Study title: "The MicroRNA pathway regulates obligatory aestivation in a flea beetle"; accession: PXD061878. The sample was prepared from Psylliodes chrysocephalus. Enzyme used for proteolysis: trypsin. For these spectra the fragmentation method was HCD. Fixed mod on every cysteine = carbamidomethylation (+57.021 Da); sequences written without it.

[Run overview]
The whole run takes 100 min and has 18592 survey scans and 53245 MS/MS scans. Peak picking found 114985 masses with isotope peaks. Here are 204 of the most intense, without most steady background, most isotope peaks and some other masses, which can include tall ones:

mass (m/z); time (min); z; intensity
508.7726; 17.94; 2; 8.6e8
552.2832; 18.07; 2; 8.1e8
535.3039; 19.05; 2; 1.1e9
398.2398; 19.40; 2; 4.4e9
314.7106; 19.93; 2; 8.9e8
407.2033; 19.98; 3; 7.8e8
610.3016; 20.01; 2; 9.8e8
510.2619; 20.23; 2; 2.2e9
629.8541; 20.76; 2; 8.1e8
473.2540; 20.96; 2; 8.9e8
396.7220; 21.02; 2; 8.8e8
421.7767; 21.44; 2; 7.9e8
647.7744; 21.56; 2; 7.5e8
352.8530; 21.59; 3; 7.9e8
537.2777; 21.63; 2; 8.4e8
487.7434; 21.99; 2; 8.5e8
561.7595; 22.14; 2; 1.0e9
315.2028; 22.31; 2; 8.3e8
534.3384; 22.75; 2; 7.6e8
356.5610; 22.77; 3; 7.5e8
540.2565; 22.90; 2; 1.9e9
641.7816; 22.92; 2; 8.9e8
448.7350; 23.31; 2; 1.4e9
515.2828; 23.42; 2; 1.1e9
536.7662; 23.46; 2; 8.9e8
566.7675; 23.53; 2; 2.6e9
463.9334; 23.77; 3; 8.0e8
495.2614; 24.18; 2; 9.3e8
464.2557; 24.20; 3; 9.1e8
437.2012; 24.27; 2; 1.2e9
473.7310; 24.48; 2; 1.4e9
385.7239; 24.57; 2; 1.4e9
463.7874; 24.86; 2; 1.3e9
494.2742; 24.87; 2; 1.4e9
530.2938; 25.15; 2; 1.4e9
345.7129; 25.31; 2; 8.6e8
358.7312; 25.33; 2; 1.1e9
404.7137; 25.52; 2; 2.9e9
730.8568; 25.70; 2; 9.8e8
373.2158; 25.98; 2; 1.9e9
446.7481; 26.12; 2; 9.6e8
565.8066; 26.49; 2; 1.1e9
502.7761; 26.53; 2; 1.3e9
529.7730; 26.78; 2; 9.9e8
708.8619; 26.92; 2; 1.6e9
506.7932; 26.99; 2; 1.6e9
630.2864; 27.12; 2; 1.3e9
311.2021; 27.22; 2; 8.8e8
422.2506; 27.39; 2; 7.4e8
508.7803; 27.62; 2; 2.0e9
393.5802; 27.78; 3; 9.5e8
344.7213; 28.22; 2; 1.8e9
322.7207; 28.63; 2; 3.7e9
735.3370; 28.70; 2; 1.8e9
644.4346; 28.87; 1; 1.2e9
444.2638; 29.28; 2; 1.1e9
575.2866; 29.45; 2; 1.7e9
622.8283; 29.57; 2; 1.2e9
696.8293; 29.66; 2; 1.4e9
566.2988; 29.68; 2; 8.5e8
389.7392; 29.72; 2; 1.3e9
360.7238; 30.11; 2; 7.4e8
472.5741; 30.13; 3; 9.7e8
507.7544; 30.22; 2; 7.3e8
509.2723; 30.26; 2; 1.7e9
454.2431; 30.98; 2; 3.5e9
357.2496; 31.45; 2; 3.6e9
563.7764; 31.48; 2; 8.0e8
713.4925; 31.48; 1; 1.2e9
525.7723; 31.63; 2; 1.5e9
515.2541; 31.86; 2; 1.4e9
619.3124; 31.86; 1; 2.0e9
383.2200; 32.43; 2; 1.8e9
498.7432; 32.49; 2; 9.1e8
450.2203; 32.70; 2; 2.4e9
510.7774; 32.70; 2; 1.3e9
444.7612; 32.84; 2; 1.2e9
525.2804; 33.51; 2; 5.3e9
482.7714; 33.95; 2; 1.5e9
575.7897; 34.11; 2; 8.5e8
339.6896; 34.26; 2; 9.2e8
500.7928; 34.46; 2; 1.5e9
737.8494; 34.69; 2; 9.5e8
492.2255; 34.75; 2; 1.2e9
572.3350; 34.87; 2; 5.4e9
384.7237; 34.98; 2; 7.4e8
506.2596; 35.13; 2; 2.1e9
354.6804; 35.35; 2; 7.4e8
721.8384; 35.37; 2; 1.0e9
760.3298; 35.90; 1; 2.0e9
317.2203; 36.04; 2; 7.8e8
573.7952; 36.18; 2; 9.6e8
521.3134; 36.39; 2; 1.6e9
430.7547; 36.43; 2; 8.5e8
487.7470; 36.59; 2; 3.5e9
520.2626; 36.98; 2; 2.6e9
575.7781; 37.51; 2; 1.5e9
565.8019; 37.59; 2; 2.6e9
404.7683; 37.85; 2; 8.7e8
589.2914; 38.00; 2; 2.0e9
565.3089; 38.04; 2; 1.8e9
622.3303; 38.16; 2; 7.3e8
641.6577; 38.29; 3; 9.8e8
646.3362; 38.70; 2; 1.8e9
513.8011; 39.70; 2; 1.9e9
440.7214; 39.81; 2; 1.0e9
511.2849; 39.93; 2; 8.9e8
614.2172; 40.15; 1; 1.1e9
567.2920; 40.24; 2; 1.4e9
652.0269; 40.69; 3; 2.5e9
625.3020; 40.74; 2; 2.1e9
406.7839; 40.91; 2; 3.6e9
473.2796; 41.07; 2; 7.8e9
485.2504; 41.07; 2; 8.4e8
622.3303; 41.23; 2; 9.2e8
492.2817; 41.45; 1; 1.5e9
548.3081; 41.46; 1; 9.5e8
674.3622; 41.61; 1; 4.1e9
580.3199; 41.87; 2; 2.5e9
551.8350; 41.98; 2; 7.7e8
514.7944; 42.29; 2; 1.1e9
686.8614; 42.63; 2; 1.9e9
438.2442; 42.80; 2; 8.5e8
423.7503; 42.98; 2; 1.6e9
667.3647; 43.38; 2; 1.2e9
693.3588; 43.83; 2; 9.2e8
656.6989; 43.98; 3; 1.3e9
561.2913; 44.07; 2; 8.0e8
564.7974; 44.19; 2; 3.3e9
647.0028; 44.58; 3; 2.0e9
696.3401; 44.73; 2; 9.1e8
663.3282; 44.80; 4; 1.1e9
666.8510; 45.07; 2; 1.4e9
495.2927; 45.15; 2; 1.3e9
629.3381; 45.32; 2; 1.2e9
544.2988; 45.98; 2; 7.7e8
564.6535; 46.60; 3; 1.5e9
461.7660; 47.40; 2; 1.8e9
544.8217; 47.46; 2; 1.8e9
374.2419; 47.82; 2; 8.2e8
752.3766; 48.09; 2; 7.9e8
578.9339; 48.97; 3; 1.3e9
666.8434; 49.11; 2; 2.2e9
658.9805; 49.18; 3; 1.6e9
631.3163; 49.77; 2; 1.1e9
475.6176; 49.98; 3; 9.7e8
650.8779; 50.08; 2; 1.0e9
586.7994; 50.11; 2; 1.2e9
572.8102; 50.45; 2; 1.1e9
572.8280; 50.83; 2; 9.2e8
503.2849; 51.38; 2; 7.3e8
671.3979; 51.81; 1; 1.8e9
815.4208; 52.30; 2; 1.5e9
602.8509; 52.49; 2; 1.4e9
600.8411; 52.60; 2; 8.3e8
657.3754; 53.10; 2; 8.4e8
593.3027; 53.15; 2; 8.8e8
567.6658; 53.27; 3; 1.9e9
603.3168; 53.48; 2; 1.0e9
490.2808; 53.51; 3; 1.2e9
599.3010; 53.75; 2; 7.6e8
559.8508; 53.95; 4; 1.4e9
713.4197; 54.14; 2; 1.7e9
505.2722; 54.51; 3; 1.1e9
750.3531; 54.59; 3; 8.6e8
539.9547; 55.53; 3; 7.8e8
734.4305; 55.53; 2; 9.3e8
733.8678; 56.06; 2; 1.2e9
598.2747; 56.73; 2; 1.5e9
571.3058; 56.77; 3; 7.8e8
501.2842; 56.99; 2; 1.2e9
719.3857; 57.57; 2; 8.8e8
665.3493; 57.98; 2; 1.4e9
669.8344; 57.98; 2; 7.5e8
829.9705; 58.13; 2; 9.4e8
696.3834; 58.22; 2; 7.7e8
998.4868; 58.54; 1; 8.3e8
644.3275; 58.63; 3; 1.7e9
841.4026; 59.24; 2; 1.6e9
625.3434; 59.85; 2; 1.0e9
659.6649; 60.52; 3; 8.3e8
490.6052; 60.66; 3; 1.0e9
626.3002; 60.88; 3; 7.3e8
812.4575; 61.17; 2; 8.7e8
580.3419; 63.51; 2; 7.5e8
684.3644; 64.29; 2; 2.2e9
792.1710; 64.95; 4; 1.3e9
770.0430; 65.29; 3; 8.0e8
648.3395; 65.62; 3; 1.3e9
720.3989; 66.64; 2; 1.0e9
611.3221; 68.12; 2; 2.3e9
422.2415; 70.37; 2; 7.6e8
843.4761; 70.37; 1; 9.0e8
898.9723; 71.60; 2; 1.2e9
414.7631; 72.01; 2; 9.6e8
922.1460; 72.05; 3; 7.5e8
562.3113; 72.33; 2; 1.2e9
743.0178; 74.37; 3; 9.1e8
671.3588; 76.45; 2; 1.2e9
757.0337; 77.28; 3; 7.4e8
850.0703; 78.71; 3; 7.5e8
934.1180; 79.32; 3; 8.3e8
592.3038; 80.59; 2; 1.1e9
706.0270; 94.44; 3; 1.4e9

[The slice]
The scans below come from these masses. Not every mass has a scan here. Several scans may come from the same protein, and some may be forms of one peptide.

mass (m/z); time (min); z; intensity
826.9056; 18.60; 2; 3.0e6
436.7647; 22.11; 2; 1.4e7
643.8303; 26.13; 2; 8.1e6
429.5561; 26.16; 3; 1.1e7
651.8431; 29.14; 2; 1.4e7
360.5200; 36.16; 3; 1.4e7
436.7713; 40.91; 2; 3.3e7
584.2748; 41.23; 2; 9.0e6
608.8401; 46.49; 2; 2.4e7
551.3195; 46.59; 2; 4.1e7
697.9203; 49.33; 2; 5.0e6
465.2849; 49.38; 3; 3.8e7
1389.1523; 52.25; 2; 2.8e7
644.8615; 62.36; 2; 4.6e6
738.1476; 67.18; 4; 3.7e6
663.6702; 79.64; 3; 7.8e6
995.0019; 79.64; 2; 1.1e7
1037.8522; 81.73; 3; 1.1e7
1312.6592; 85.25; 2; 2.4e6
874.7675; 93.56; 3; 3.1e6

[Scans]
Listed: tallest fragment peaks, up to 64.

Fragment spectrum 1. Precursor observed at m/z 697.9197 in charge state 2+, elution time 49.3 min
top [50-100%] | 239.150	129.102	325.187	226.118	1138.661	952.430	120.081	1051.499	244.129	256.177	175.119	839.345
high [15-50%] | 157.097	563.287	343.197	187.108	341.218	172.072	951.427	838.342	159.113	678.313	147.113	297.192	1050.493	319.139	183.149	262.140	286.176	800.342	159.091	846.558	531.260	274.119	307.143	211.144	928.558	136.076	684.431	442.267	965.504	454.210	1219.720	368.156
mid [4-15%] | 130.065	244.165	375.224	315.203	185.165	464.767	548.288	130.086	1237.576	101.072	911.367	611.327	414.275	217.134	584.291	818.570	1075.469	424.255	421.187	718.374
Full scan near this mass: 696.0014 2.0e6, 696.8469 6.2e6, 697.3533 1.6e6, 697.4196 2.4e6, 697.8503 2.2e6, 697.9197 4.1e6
Best hit: VRPLPIGIPFER picked at isotope +1 [likely, 75%]; none of these [long shot, 25%]
From: Uncharacterized protein (PSYICH_LOCUS5004, A0A9P0CNE0), if the peptide is right
Assignments:
mz,ion
120.08,F immonium
175.12,y1
239.15,b2-NH3
256.18,b2
464.77,y8²⁺
531.26,y4-NH3
548.29,y4
846.56,b8
1138.66,y10
1219.72,b11

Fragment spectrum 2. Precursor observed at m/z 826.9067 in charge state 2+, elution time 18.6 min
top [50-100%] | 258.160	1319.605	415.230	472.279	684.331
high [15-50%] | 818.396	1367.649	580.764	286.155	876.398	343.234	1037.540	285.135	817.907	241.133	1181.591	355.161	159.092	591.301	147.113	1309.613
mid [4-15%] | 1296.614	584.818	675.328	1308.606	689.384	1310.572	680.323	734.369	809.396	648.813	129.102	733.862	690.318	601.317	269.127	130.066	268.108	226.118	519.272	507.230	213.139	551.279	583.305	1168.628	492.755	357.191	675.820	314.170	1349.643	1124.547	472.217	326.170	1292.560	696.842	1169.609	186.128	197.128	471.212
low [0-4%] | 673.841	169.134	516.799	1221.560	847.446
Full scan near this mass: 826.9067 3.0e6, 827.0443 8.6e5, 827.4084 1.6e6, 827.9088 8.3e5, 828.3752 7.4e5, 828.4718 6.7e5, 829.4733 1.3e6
Best hit: WVADGSPNHSTGTPVK [near certain, 99%]
From: Class II aldolase/adducin N-terminal domain-containing protein (PSYICH_LOCUS2914, A0A9P0G636)
Assignments:
mz,ion
129.10,y1-H2O
147.11,y1
159.09,W immonium
169.13,internal PV-CO
197.13,internal PV
258.16,a2
286.16,b2
343.23,y3
357.19,b3
472.22,b4
519.27,y10²⁺
591.30,y12²⁺
648.81,y13²⁺
675.33,y14-H2O²⁺
675.82,y14-NH3²⁺
684.33,y14²⁺
689.38,y7
733.86,y15²⁺
734.37,y15²⁺ M+1
817.91,precursor-H2O²⁺
818.40,precursor-NH3²⁺
1037.54,y10
1181.59,y12
1292.56,b13-H2O
1296.61,y13
1310.57,b13
1349.64,y14-H2O
1367.65,y14

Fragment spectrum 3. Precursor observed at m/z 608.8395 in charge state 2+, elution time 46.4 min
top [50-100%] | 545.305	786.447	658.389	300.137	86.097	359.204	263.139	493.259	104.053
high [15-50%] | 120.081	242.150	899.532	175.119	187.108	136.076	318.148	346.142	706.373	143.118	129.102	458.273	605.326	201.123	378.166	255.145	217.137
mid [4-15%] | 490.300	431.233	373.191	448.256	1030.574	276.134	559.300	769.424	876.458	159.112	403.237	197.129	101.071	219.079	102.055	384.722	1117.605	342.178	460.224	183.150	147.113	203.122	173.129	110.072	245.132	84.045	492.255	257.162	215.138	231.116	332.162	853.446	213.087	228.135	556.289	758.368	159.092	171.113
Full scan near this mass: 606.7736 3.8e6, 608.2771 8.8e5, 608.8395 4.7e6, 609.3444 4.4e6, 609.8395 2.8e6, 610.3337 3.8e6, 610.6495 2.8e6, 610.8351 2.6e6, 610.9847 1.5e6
Best hit: VSMLQISVPSR [near certain, 99%]
From: Uncharacterized protein (PSYICH_LOCUS5004, A0A9P0CNE0)
Assignments:
mz,ion
84.05,Q-NH3 immonium
86.10,L/I immonium
101.07,Q immonium
104.05,M immonium
159.11,a2
173.13,internal IS-CO
175.12,y1
187.11,b2
197.13,internal VP
201.12,internal IS
217.14,internal ML-CO
219.08,internal SM
242.15,internal LQ
245.13,internal ML
300.14,b3-H2O
318.15,b3
332.16,internal SML
342.18,y3-NH3
359.20,y3
373.19,internal MLQ
384.72,y7-H2O²⁺
403.24,a4
431.23,b4
458.27,y4
460.22,internal SMLQ
545.31,y5
658.39,y6
769.42,y7-NH3
786.45,y7
899.53,y8
1030.57,y9
1117.61,y10

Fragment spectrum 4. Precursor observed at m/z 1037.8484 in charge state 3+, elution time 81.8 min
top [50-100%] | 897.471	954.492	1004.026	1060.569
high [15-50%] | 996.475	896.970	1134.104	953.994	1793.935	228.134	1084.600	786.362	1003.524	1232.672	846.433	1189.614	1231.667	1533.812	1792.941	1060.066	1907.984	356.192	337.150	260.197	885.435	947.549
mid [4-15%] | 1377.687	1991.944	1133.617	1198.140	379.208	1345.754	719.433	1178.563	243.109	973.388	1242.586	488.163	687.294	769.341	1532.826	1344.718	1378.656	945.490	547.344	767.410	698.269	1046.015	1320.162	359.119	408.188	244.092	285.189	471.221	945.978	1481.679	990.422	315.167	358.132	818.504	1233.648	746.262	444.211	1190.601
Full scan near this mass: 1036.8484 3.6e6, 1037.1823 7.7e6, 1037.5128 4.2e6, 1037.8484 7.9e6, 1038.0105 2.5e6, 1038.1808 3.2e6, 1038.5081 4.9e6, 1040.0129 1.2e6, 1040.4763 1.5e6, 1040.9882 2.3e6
Best hit: LNQDDEQFLVN(+0.98)PYGMLFHEVTASSLIK picked at isotope +2 [very likely, 85%]; none of these [long shot, 15%]
From: Class II aldolase/adducin N-terminal domain-containing protein (PSYICH_LOCUS2914, A0A9P0G636)
Assignments:
mz,ion
228.13,b2
243.11,internal NQ
244.09,internal QD
260.20,y2
356.19,b3
359.12,internal QDD
471.22,b4
488.16,internal QDDE
547.34,y5
698.27,b6-NH3
719.43,y7
818.50,y8
896.97,y16²⁺
897.47,y16²⁺ M+1
945.49,y17-H2O²⁺
945.98,y17-NH3²⁺
947.55,y9
954.49,y17²⁺
973.39,b8-NH3
990.42,b8
1004.03,y18²⁺
1060.57,y19²⁺
1084.60,y10
1134.10,y20²⁺
1189.61,y21-NH3²⁺
1198.14,y21²⁺
1231.67,y11
1232.67,y11 M+1
1320.16,y23²⁺
1377.69,y24²⁺
1532.83,y14
1792.94,y16
1793.94,y16 M+1
1907.98,y17

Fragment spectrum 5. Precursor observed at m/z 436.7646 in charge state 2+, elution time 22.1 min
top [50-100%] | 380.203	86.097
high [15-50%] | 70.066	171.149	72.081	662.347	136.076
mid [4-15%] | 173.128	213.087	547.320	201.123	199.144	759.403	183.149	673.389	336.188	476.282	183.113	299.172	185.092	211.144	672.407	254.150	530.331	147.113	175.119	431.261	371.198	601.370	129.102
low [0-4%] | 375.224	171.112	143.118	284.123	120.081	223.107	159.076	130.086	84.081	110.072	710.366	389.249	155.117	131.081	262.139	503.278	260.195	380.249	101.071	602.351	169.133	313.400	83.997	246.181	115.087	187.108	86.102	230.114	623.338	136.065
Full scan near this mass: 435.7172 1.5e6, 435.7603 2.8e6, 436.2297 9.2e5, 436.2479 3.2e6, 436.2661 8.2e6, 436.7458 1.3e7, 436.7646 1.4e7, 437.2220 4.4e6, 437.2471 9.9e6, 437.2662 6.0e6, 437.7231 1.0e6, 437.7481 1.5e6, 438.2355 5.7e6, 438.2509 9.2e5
Best hit: VVAVQIDK picked at isotope +1 [very likely, 85%]; none of these [long shot, 15%]
From: Uncharacterized protein (PSYICH_LOCUS5004, A0A9P0CNE0)
Assignments:
mz,ion
72.08,V immonium
84.08,K-NH3 immonium
86.10,L/I immonium
101.07,Q immonium
129.10,y1-H2O
130.09,y1-NH3
147.11,y1
171.15,a2
199.14,b2
262.14,y2
299.17,internal AVQ
375.22,y3
503.28,y4
602.35,y5
673.39,y6

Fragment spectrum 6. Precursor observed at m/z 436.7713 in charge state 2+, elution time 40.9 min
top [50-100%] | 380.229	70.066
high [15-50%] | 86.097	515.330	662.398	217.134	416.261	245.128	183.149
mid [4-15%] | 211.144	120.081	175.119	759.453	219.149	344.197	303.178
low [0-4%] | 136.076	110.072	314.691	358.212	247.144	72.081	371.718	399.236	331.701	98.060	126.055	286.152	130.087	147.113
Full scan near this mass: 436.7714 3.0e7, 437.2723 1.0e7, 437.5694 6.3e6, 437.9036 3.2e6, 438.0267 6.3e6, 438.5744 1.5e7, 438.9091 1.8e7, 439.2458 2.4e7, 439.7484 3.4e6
Best hit: LPFVLQR [near certain, 99%]
From: Uncharacterized protein (PSYICH_LOCUS5004, A0A9P0CNE0)
Assignments:
mz,ion
70.07,P immonium
72.08,V immonium
86.10,L/I immonium
120.08,F immonium
175.12,y1
183.15,a2
211.14,b2
217.13,internal PF-CO
219.15,internal FV-CO
245.13,internal PF
247.14,internal FV
286.15,y2-NH3
303.18,y2
331.70,y5²⁺
344.20,internal PFV
358.21,b3
371.72,y6-NH3²⁺
380.23,y6²⁺
399.24,y3-NH3
416.26,y3
515.33,y4
662.40,y5
759.45,y6

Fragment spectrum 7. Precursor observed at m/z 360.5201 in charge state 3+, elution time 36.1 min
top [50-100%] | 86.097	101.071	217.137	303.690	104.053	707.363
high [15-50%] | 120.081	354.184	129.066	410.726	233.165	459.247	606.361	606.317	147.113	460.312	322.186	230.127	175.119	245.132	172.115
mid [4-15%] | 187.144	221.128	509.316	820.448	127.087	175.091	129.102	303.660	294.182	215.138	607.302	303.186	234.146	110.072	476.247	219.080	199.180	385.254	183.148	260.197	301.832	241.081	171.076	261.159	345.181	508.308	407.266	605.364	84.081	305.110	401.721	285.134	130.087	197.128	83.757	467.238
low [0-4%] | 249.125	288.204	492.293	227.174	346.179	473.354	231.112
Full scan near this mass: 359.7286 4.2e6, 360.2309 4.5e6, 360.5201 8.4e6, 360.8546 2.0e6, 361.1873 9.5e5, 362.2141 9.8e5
Best hit: GAMLTFHFR [near certain, 99%]
From: Uncharacterized protein (PSYICH_LOCUS5004, A0A9P0CNE0)
Assignments:
mz,ion
86.10,L/I immonium
101.07,a2
104.05,M immonium
110.07,H immonium
120.08,F immonium
129.07,b2
175.12,y1
187.14,internal LT-CO
197.13,internal LT-H2O
215.14,internal LT
217.14,internal ML-CO
221.13,internal TF-CO
230.13,y3²⁺
231.11,internal TF-H2O
245.13,internal ML
249.13,internal TF
285.13,internal FH
303.66,y4²⁺
322.19,y2
345.18,y5-H2O²⁺
346.18,internal MLT
354.18,y5²⁺
401.72,y6-H2O²⁺
410.73,y6²⁺
459.25,y3
467.24,y7-H2O²⁺
476.25,y7²⁺
606.32,y4
707.36,y5
820.45,y6

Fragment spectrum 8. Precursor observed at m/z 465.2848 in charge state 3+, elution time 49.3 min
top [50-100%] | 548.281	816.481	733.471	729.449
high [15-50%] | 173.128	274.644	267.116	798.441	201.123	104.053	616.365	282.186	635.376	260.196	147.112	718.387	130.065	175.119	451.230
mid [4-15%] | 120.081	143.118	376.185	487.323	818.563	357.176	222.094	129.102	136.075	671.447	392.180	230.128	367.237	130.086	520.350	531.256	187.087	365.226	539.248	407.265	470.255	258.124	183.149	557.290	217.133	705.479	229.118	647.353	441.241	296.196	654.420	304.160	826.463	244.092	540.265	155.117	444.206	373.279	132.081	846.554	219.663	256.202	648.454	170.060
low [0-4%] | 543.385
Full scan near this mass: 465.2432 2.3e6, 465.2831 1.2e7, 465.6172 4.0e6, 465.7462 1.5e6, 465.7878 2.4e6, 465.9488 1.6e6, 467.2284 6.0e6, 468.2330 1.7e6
Best hit: VRPLPIGIPFER [very likely, 90%]
From: Uncharacterized protein (PSYICH_LOCUS5004, A0A9P0CNE0)
Assignments:
mz,ion
120.08,b2-NH3²⁺
175.12,y1
274.64,y4²⁺
282.19,b5²⁺
304.16,y2
367.24,b7²⁺
451.23,y3
531.26,y4-NH3
548.28,y4
705.48,a7
718.39,y6
733.47,b7
818.56,a8
846.55,b8
Looks chimeric with: MYDLFIK (2+, m/z 465.24): y1 147.11, y2 260.20, y3 407.27, y4 520.35, y5 635.38, y6 798.44

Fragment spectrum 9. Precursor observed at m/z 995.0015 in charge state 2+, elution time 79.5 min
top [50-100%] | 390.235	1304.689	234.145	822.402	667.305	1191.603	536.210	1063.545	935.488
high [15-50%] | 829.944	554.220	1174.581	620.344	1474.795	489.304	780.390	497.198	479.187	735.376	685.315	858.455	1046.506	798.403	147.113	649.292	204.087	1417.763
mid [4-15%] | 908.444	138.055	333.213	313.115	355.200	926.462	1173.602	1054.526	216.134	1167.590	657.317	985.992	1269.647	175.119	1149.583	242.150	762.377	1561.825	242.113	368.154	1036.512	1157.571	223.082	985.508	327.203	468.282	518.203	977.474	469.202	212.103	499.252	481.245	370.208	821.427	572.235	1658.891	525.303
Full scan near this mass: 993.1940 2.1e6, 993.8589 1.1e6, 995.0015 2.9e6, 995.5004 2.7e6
Best hit: EGSGPSGLLQQISDMVGVSK [near certain, 99%]
From: Class II aldolase/adducin N-terminal domain-containing protein (PSYICH_LOCUS2914, A0A9P0G636)
Assignments:
mz,ion
147.11,y1
216.13,y2-H2O
234.15,y2
242.11,internal SGP
242.15,internal LQ
313.12,b4-H2O
333.21,y3
355.20,internal PSGL
370.21,internal LQQ
390.24,y4
468.28,internal PSGLL
489.30,y5
497.20,b6-H2O
554.22,b7-H2O
572.24,b7
620.34,y6
657.32,a8
667.31,b8-H2O
685.32,b8
735.38,y7
780.39,b9-H2O
798.40,b9
821.43,y16-NH3²⁺
822.40,y8
829.94,y16²⁺
858.46,y17²⁺
908.44,b10-H2O
926.46,b10
935.49,y9
985.99,precursor-H2O²⁺
1036.51,b11-H2O
1054.53,b11
1063.55,y10
1149.58,b12-H2O
1173.60,y11-H2O
1174.58,y11-NH3
1191.60,y11
1304.69,y12
1417.76,y13
1474.80,y14
1561.83,y15
1658.89,y16

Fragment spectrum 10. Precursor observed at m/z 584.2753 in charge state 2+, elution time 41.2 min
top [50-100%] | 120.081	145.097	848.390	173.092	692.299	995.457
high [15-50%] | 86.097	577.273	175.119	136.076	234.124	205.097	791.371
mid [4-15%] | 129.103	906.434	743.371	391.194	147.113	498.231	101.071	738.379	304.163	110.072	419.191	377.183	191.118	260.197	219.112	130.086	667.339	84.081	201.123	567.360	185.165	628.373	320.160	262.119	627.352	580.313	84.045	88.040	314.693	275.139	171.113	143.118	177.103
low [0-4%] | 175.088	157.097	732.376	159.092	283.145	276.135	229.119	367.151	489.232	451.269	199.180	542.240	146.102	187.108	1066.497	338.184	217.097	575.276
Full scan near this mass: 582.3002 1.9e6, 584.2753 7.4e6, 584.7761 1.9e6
Best hit: TAFGVDWSER [near certain, 99%]
From: Uncharacterized protein (PSYICH_LOCUS5004, A0A9P0CNE0)
Assignments:
mz,ion
84.05,E-H2O immonium
88.04,D immonium
120.08,F immonium
129.10,internal GV-CO
145.10,a2
146.10,a2 M+1
157.10,internal GV
159.09,W immonium
173.09,b2
175.12,y1
177.10,internal FG-CO
191.12,internal AF-CO
205.10,internal FG
219.11,internal AF
276.14,internal AFG
304.16,y2
320.16,b3
377.18,b4
391.19,y3
419.19,internal FGVD
489.23,y8-H2O²⁺
498.23,y8²⁺
577.27,y4
692.30,y5
791.37,y6
848.39,y7
995.46,y8
1066.50,y9

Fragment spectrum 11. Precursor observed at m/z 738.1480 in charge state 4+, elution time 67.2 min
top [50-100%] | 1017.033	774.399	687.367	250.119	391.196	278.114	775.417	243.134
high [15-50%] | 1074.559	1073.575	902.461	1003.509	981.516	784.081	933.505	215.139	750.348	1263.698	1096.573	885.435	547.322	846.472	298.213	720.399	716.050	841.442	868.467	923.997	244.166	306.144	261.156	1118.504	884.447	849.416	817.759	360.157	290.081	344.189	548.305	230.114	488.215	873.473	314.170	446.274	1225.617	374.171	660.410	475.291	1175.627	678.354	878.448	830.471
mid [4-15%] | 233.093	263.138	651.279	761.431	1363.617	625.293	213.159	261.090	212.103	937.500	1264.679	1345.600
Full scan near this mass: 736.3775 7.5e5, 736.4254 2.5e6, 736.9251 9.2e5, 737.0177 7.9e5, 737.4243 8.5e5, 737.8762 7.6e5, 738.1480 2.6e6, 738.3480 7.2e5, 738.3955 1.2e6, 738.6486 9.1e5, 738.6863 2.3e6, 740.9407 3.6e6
Best hit: ALIEATGFIADTSHLAIEARPPVQWNK picked at isotope +1 [near certain, 99%]
From: Uncharacterized protein (PSYICH_LOCUS5004, A0A9P0CNE0)
Assignments:
mz,ion
212.10,internal ATG-H2O
230.11,internal ATG
261.16,y2
298.21,b3
306.14,internal TGF
314.17,internal IEA
548.31,y9²⁺
678.35,y18³⁺
716.05,y19³⁺
761.43,y13²⁺
784.08,y21³⁺
817.76,y22³⁺
841.44,y23³⁺
868.47,y7
873.47,y15²⁺
884.45,y24³⁺
924.00,y16²⁺
981.52,y17²⁺
1017.03,y18²⁺
1073.58,y19²⁺
1175.63,y21²⁺

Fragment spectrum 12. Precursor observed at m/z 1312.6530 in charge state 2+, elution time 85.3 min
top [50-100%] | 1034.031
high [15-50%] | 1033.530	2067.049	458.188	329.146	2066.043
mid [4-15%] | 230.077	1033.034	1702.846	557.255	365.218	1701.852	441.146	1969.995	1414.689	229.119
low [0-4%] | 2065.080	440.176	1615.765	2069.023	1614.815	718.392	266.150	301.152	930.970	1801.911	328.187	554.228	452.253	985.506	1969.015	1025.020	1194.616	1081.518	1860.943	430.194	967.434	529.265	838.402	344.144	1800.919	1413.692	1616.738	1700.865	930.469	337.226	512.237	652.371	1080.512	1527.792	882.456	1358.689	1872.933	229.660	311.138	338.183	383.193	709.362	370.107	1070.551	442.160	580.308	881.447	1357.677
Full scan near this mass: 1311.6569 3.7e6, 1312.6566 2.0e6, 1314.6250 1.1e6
Best hit: NDVEVPPAVSSLGYLLEEEELYR picked at isotope +3 [near certain, 99%]
From: Class II aldolase/adducin N-terminal domain-containing protein (PSYICH_LOCUS2914, A0A9P0G636)
Assignments:
mz,ion
230.08,b2
266.15,internal PPA
301.15,a3
311.14,b3-H2O
328.19,internal VEV
329.15,b3
338.18,y2
344.14,internal DVE
365.22,internal VPPA
430.19,a4
440.18,b4-H2O
452.25,internal PPAVS
458.19,b4
529.27,a5
557.26,b5
580.31,y4
709.36,y5
838.40,y6
967.43,y7
1033.03,y18²⁺
1033.53,y18²⁺ M+1
1034.03,y18²⁺ M+2
1080.51,y8
1081.52,y8 M+1
1413.69,y11
1414.69,y11 M+1
1700.87,y14
2065.08,y18

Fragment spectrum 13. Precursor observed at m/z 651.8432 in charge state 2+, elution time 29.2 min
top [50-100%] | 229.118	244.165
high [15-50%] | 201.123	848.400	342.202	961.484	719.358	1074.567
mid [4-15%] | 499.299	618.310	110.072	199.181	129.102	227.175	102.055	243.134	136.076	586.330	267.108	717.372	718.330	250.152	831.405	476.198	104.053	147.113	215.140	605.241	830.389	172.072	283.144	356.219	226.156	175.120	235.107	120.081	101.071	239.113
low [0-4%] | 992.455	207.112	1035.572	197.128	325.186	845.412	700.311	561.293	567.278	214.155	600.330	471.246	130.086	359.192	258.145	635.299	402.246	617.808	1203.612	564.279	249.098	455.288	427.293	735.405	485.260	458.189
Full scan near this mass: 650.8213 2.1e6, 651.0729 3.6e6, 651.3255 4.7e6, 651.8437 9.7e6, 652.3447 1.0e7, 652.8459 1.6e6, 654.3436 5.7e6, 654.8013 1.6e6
Best hit: VEILETGTTDPK [near certain, 99%]
From: Class II aldolase/adducin N-terminal domain-containing protein (PSYICH_LOCUS2914, A0A9P0G636)
Assignments:
mz,ion
102.06,E immonium
129.10,y1-H2O
130.09,y1-NH3
147.11,y1
199.18,internal IL-CO
201.12,a2
215.14,internal EI-CO
226.16,y2-H2O
227.18,internal IL
229.12,b2
243.13,internal EI
244.17,y2
342.20,b3
356.22,internal EIL
359.19,y3
427.29,a4
455.29,b4
485.26,internal EILE
561.29,y5
618.31,y6
719.36,y7
830.39,y8-H2O
848.40,y8
961.48,y9
1074.57,y10
1203.61,y11

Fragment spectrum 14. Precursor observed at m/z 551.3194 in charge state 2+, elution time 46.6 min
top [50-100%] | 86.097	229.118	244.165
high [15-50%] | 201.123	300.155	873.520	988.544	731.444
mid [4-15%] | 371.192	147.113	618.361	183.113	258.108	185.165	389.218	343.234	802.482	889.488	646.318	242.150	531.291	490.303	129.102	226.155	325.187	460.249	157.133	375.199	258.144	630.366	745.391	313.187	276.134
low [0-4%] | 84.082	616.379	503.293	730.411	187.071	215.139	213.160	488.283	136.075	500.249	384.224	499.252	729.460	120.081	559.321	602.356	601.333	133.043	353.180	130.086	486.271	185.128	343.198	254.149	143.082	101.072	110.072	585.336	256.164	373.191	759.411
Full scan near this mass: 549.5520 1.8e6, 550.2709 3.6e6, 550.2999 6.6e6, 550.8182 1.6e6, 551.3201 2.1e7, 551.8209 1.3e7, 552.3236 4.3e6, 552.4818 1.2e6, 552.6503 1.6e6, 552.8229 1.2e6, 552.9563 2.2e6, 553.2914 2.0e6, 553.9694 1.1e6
Best hit: IDAALQFVPK [near certain, 99%]
From: Class II aldolase/adducin N-terminal domain-containing protein (PSYICH_LOCUS2914, A0A9P0G636)
Assignments:
mz,ion
84.08,K-NH3 immonium
86.10,L/I immonium
101.07,Q immonium
120.08,F immonium
129.10,y1-H2O
130.09,y1-NH3
143.08,internal AA
147.11,y1
157.13,internal AL-CO
185.13,internal AL
187.07,internal DA
201.12,a2
226.16,y2-H2O
229.12,b2
242.15,internal LQ
244.17,y2
256.16,internal AAL
258.11,internal DAA
276.13,internal QF
300.16,b3
313.19,internal ALQ
343.20,a4
343.23,y3
353.18,b4-H2O
371.19,b4
384.22,internal AALQ
389.22,internal LQF
488.28,internal LQFV
490.30,y4
601.33,y5-NH3
618.36,y5
731.44,y6
802.48,y7
873.52,y8
988.54,y9

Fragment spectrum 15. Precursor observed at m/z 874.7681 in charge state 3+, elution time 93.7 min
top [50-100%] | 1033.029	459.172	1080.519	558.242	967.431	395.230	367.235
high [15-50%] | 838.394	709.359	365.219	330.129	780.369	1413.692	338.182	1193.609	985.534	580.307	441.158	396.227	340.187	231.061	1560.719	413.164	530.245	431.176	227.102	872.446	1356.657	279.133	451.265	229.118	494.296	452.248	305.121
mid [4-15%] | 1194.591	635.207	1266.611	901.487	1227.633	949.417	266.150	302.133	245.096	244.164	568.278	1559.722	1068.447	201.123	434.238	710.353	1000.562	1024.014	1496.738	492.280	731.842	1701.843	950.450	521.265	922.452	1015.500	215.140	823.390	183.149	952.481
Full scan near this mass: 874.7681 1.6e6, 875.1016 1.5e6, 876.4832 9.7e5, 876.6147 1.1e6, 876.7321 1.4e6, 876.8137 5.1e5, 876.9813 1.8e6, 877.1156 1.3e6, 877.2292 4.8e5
Best hit: N(+0.98)DVEVPPAVSSLGYLLEEEELYR [near certain, 98%]
From: Class II aldolase/adducin N-terminal domain-containing protein (PSYICH_LOCUS2914, A0A9P0G636)
Assignments:
mz,ion
201.12,internal SL
229.12,internal VE
231.06,b2
266.15,internal PPA
302.13,a3
330.13,b3
338.18,y2
365.22,internal VPPA
431.18,a4
434.24,y3-NH3
441.16,b4-H2O
451.27,y3
452.25,internal PPAVS
459.17,b4
530.25,a5
558.24,b5
580.31,y4
709.36,y5
823.39,b8
838.39,y6
922.45,b9
949.42,y7-H2O
967.43,y7
1024.01,y18-H2O²⁺
1033.03,y18²⁺
1080.52,y8
1193.61,y9
1266.61,b13
1356.66,y10
1413.69,y11

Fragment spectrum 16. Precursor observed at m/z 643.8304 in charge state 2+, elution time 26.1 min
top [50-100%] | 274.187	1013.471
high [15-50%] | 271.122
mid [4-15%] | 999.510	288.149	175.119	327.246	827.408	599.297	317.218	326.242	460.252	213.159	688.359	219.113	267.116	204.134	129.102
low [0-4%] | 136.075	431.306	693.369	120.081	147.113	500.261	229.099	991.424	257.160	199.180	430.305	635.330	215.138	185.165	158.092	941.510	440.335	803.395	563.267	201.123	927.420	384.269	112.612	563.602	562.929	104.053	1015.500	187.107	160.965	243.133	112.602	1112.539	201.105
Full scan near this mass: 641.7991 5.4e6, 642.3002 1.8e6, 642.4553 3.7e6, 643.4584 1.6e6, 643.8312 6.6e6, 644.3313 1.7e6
Best hit: MRPVDIDADVR [near certain, 99%]
From: Class II aldolase/adducin N-terminal domain-containing protein (PSYICH_LOCUS2914, A0A9P0G636)
Assignments:
mz,ion
104.05,M immonium
158.09,y1-NH3
175.12,y1
257.16,y2-NH3
271.12,b2-NH3
274.19,y2
288.15,b2
460.25,y4
500.26,y9²⁺
599.30,b5
688.36,y6
803.40,y7
827.41,b7
999.51,y9
1013.47,b9
1112.54,b10

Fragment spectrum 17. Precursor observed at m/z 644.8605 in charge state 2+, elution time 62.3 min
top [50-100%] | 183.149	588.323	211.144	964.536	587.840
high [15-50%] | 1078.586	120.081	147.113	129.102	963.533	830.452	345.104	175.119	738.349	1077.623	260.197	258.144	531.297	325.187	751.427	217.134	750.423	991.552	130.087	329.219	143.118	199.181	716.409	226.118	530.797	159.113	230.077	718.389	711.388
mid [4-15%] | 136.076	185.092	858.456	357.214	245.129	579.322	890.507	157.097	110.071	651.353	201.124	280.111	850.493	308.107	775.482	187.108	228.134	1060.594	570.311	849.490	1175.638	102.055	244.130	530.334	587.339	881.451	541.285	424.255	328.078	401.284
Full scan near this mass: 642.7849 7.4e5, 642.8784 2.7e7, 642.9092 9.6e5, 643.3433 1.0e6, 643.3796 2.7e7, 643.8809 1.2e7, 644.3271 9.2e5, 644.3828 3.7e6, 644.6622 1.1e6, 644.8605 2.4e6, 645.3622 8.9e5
Best hit: LPSTDAVLTMLK [near certain, 99%]
From: Uncharacterized protein (PSYICH_LOCUS5004, A0A9P0CNE0)
Assignments:
mz,ion
129.10,y1-H2O
130.09,y1-NH3
147.11,y1
183.15,a2
211.14,b2
260.20,y2
530.80,y10-H2O²⁺
579.32,y11-H2O²⁺
588.32,y11²⁺
775.48,y7
890.51,y8
991.55,y9
1078.59,y10
1175.64,y11

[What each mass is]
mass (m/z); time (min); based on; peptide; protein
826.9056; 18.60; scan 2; WVADGSPNHSTGTPVK; Class II aldolase/adducin N-terminal domain-containing protein (A0A9P0G636)
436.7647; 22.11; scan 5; VVAVQIDK picked at isotope +1; Uncharacterized protein (A0A9P0CNE0)
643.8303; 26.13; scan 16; MRPVDIDADVR; Class II aldolase/adducin N-terminal domain-containing protein (A0A9P0G636)
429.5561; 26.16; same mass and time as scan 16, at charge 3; MRPVDIDADVR; Class II aldolase/adducin N-terminal domain-containing protein (A0A9P0G636)
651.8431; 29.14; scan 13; VEILETGTTDPK; Class II aldolase/adducin N-terminal domain-containing protein (A0A9P0G636)
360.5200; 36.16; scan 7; GAMLTFHFR; Uncharacterized protein (A0A9P0CNE0)
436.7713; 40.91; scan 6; LPFVLQR; Uncharacterized protein (A0A9P0CNE0)
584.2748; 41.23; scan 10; TAFGVDWSER; Uncharacterized protein (A0A9P0CNE0)
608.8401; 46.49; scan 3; VSMLQISVPSR; Uncharacterized protein (A0A9P0CNE0)
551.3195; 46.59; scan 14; IDAALQFVPK; Class II aldolase/adducin N-terminal domain-containing protein (A0A9P0G636)
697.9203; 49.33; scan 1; VRPLPIGIPFER picked at isotope +1 (uncertain); Uncharacterized protein (A0A9P0CNE0), if the peptide is right
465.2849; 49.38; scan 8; VRPLPIGIPFER; Uncharacterized protein (A0A9P0CNE0)
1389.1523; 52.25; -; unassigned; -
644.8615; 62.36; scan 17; LPSTDAVLTMLK; Uncharacterized protein (A0A9P0CNE0)
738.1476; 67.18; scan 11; ALIEATGFIADTSHLAIEARPPVQWNK picked at isotope +1; Uncharacterized protein (A0A9P0CNE0)
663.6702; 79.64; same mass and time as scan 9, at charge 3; EGSGPSGLLQQISDMVGVSK; Class II aldolase/adducin N-terminal domain-containing protein (A0A9P0G636)
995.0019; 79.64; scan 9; EGSGPSGLLQQISDMVGVSK; Class II aldolase/adducin N-terminal domain-containing protein (A0A9P0G636)
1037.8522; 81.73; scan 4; LNQDDEQFLVN(+0.98)PYGMLFHEVTASSLIK picked at isotope +2; Class II aldolase/adducin N-terminal domain-containing protein (A0A9P0G636)
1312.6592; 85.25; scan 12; NDVEVPPAVSSLGYLLEEEELYR picked at isotope +3; Class II aldolase/adducin N-terminal domain-containing protein (A0A9P0G636)
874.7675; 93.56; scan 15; N(+0.98)DVEVPPAVSSLGYLLEEEELYR; Class II aldolase/adducin N-terminal domain-containing protein (A0A9P0G636)

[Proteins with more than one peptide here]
- Scans 2, 4, 9, 12, 13, 14, 15 and 16: 7 peptides of Class II aldolase/adducin N-terminal domain-containing protein (PSYICH_LOCUS2914, A0A9P0G636). These scans cover residues 26-36, 67-86, 147-173, 391-413, 442-453 and 458-483 of its 1289 residues.
- Scans 3, 5, 6, 7, 8, 10, 11 and 17: 8 peptides of Uncharacterized protein (PSYICH_LOCUS5004, A0A9P0CNE0). These scans cover residues 89-95, 159-166, 329-340, 392-402, 704-712, 728-754, 764-773 and 815-826 of its 871 residues. Scan 1 may belong here too.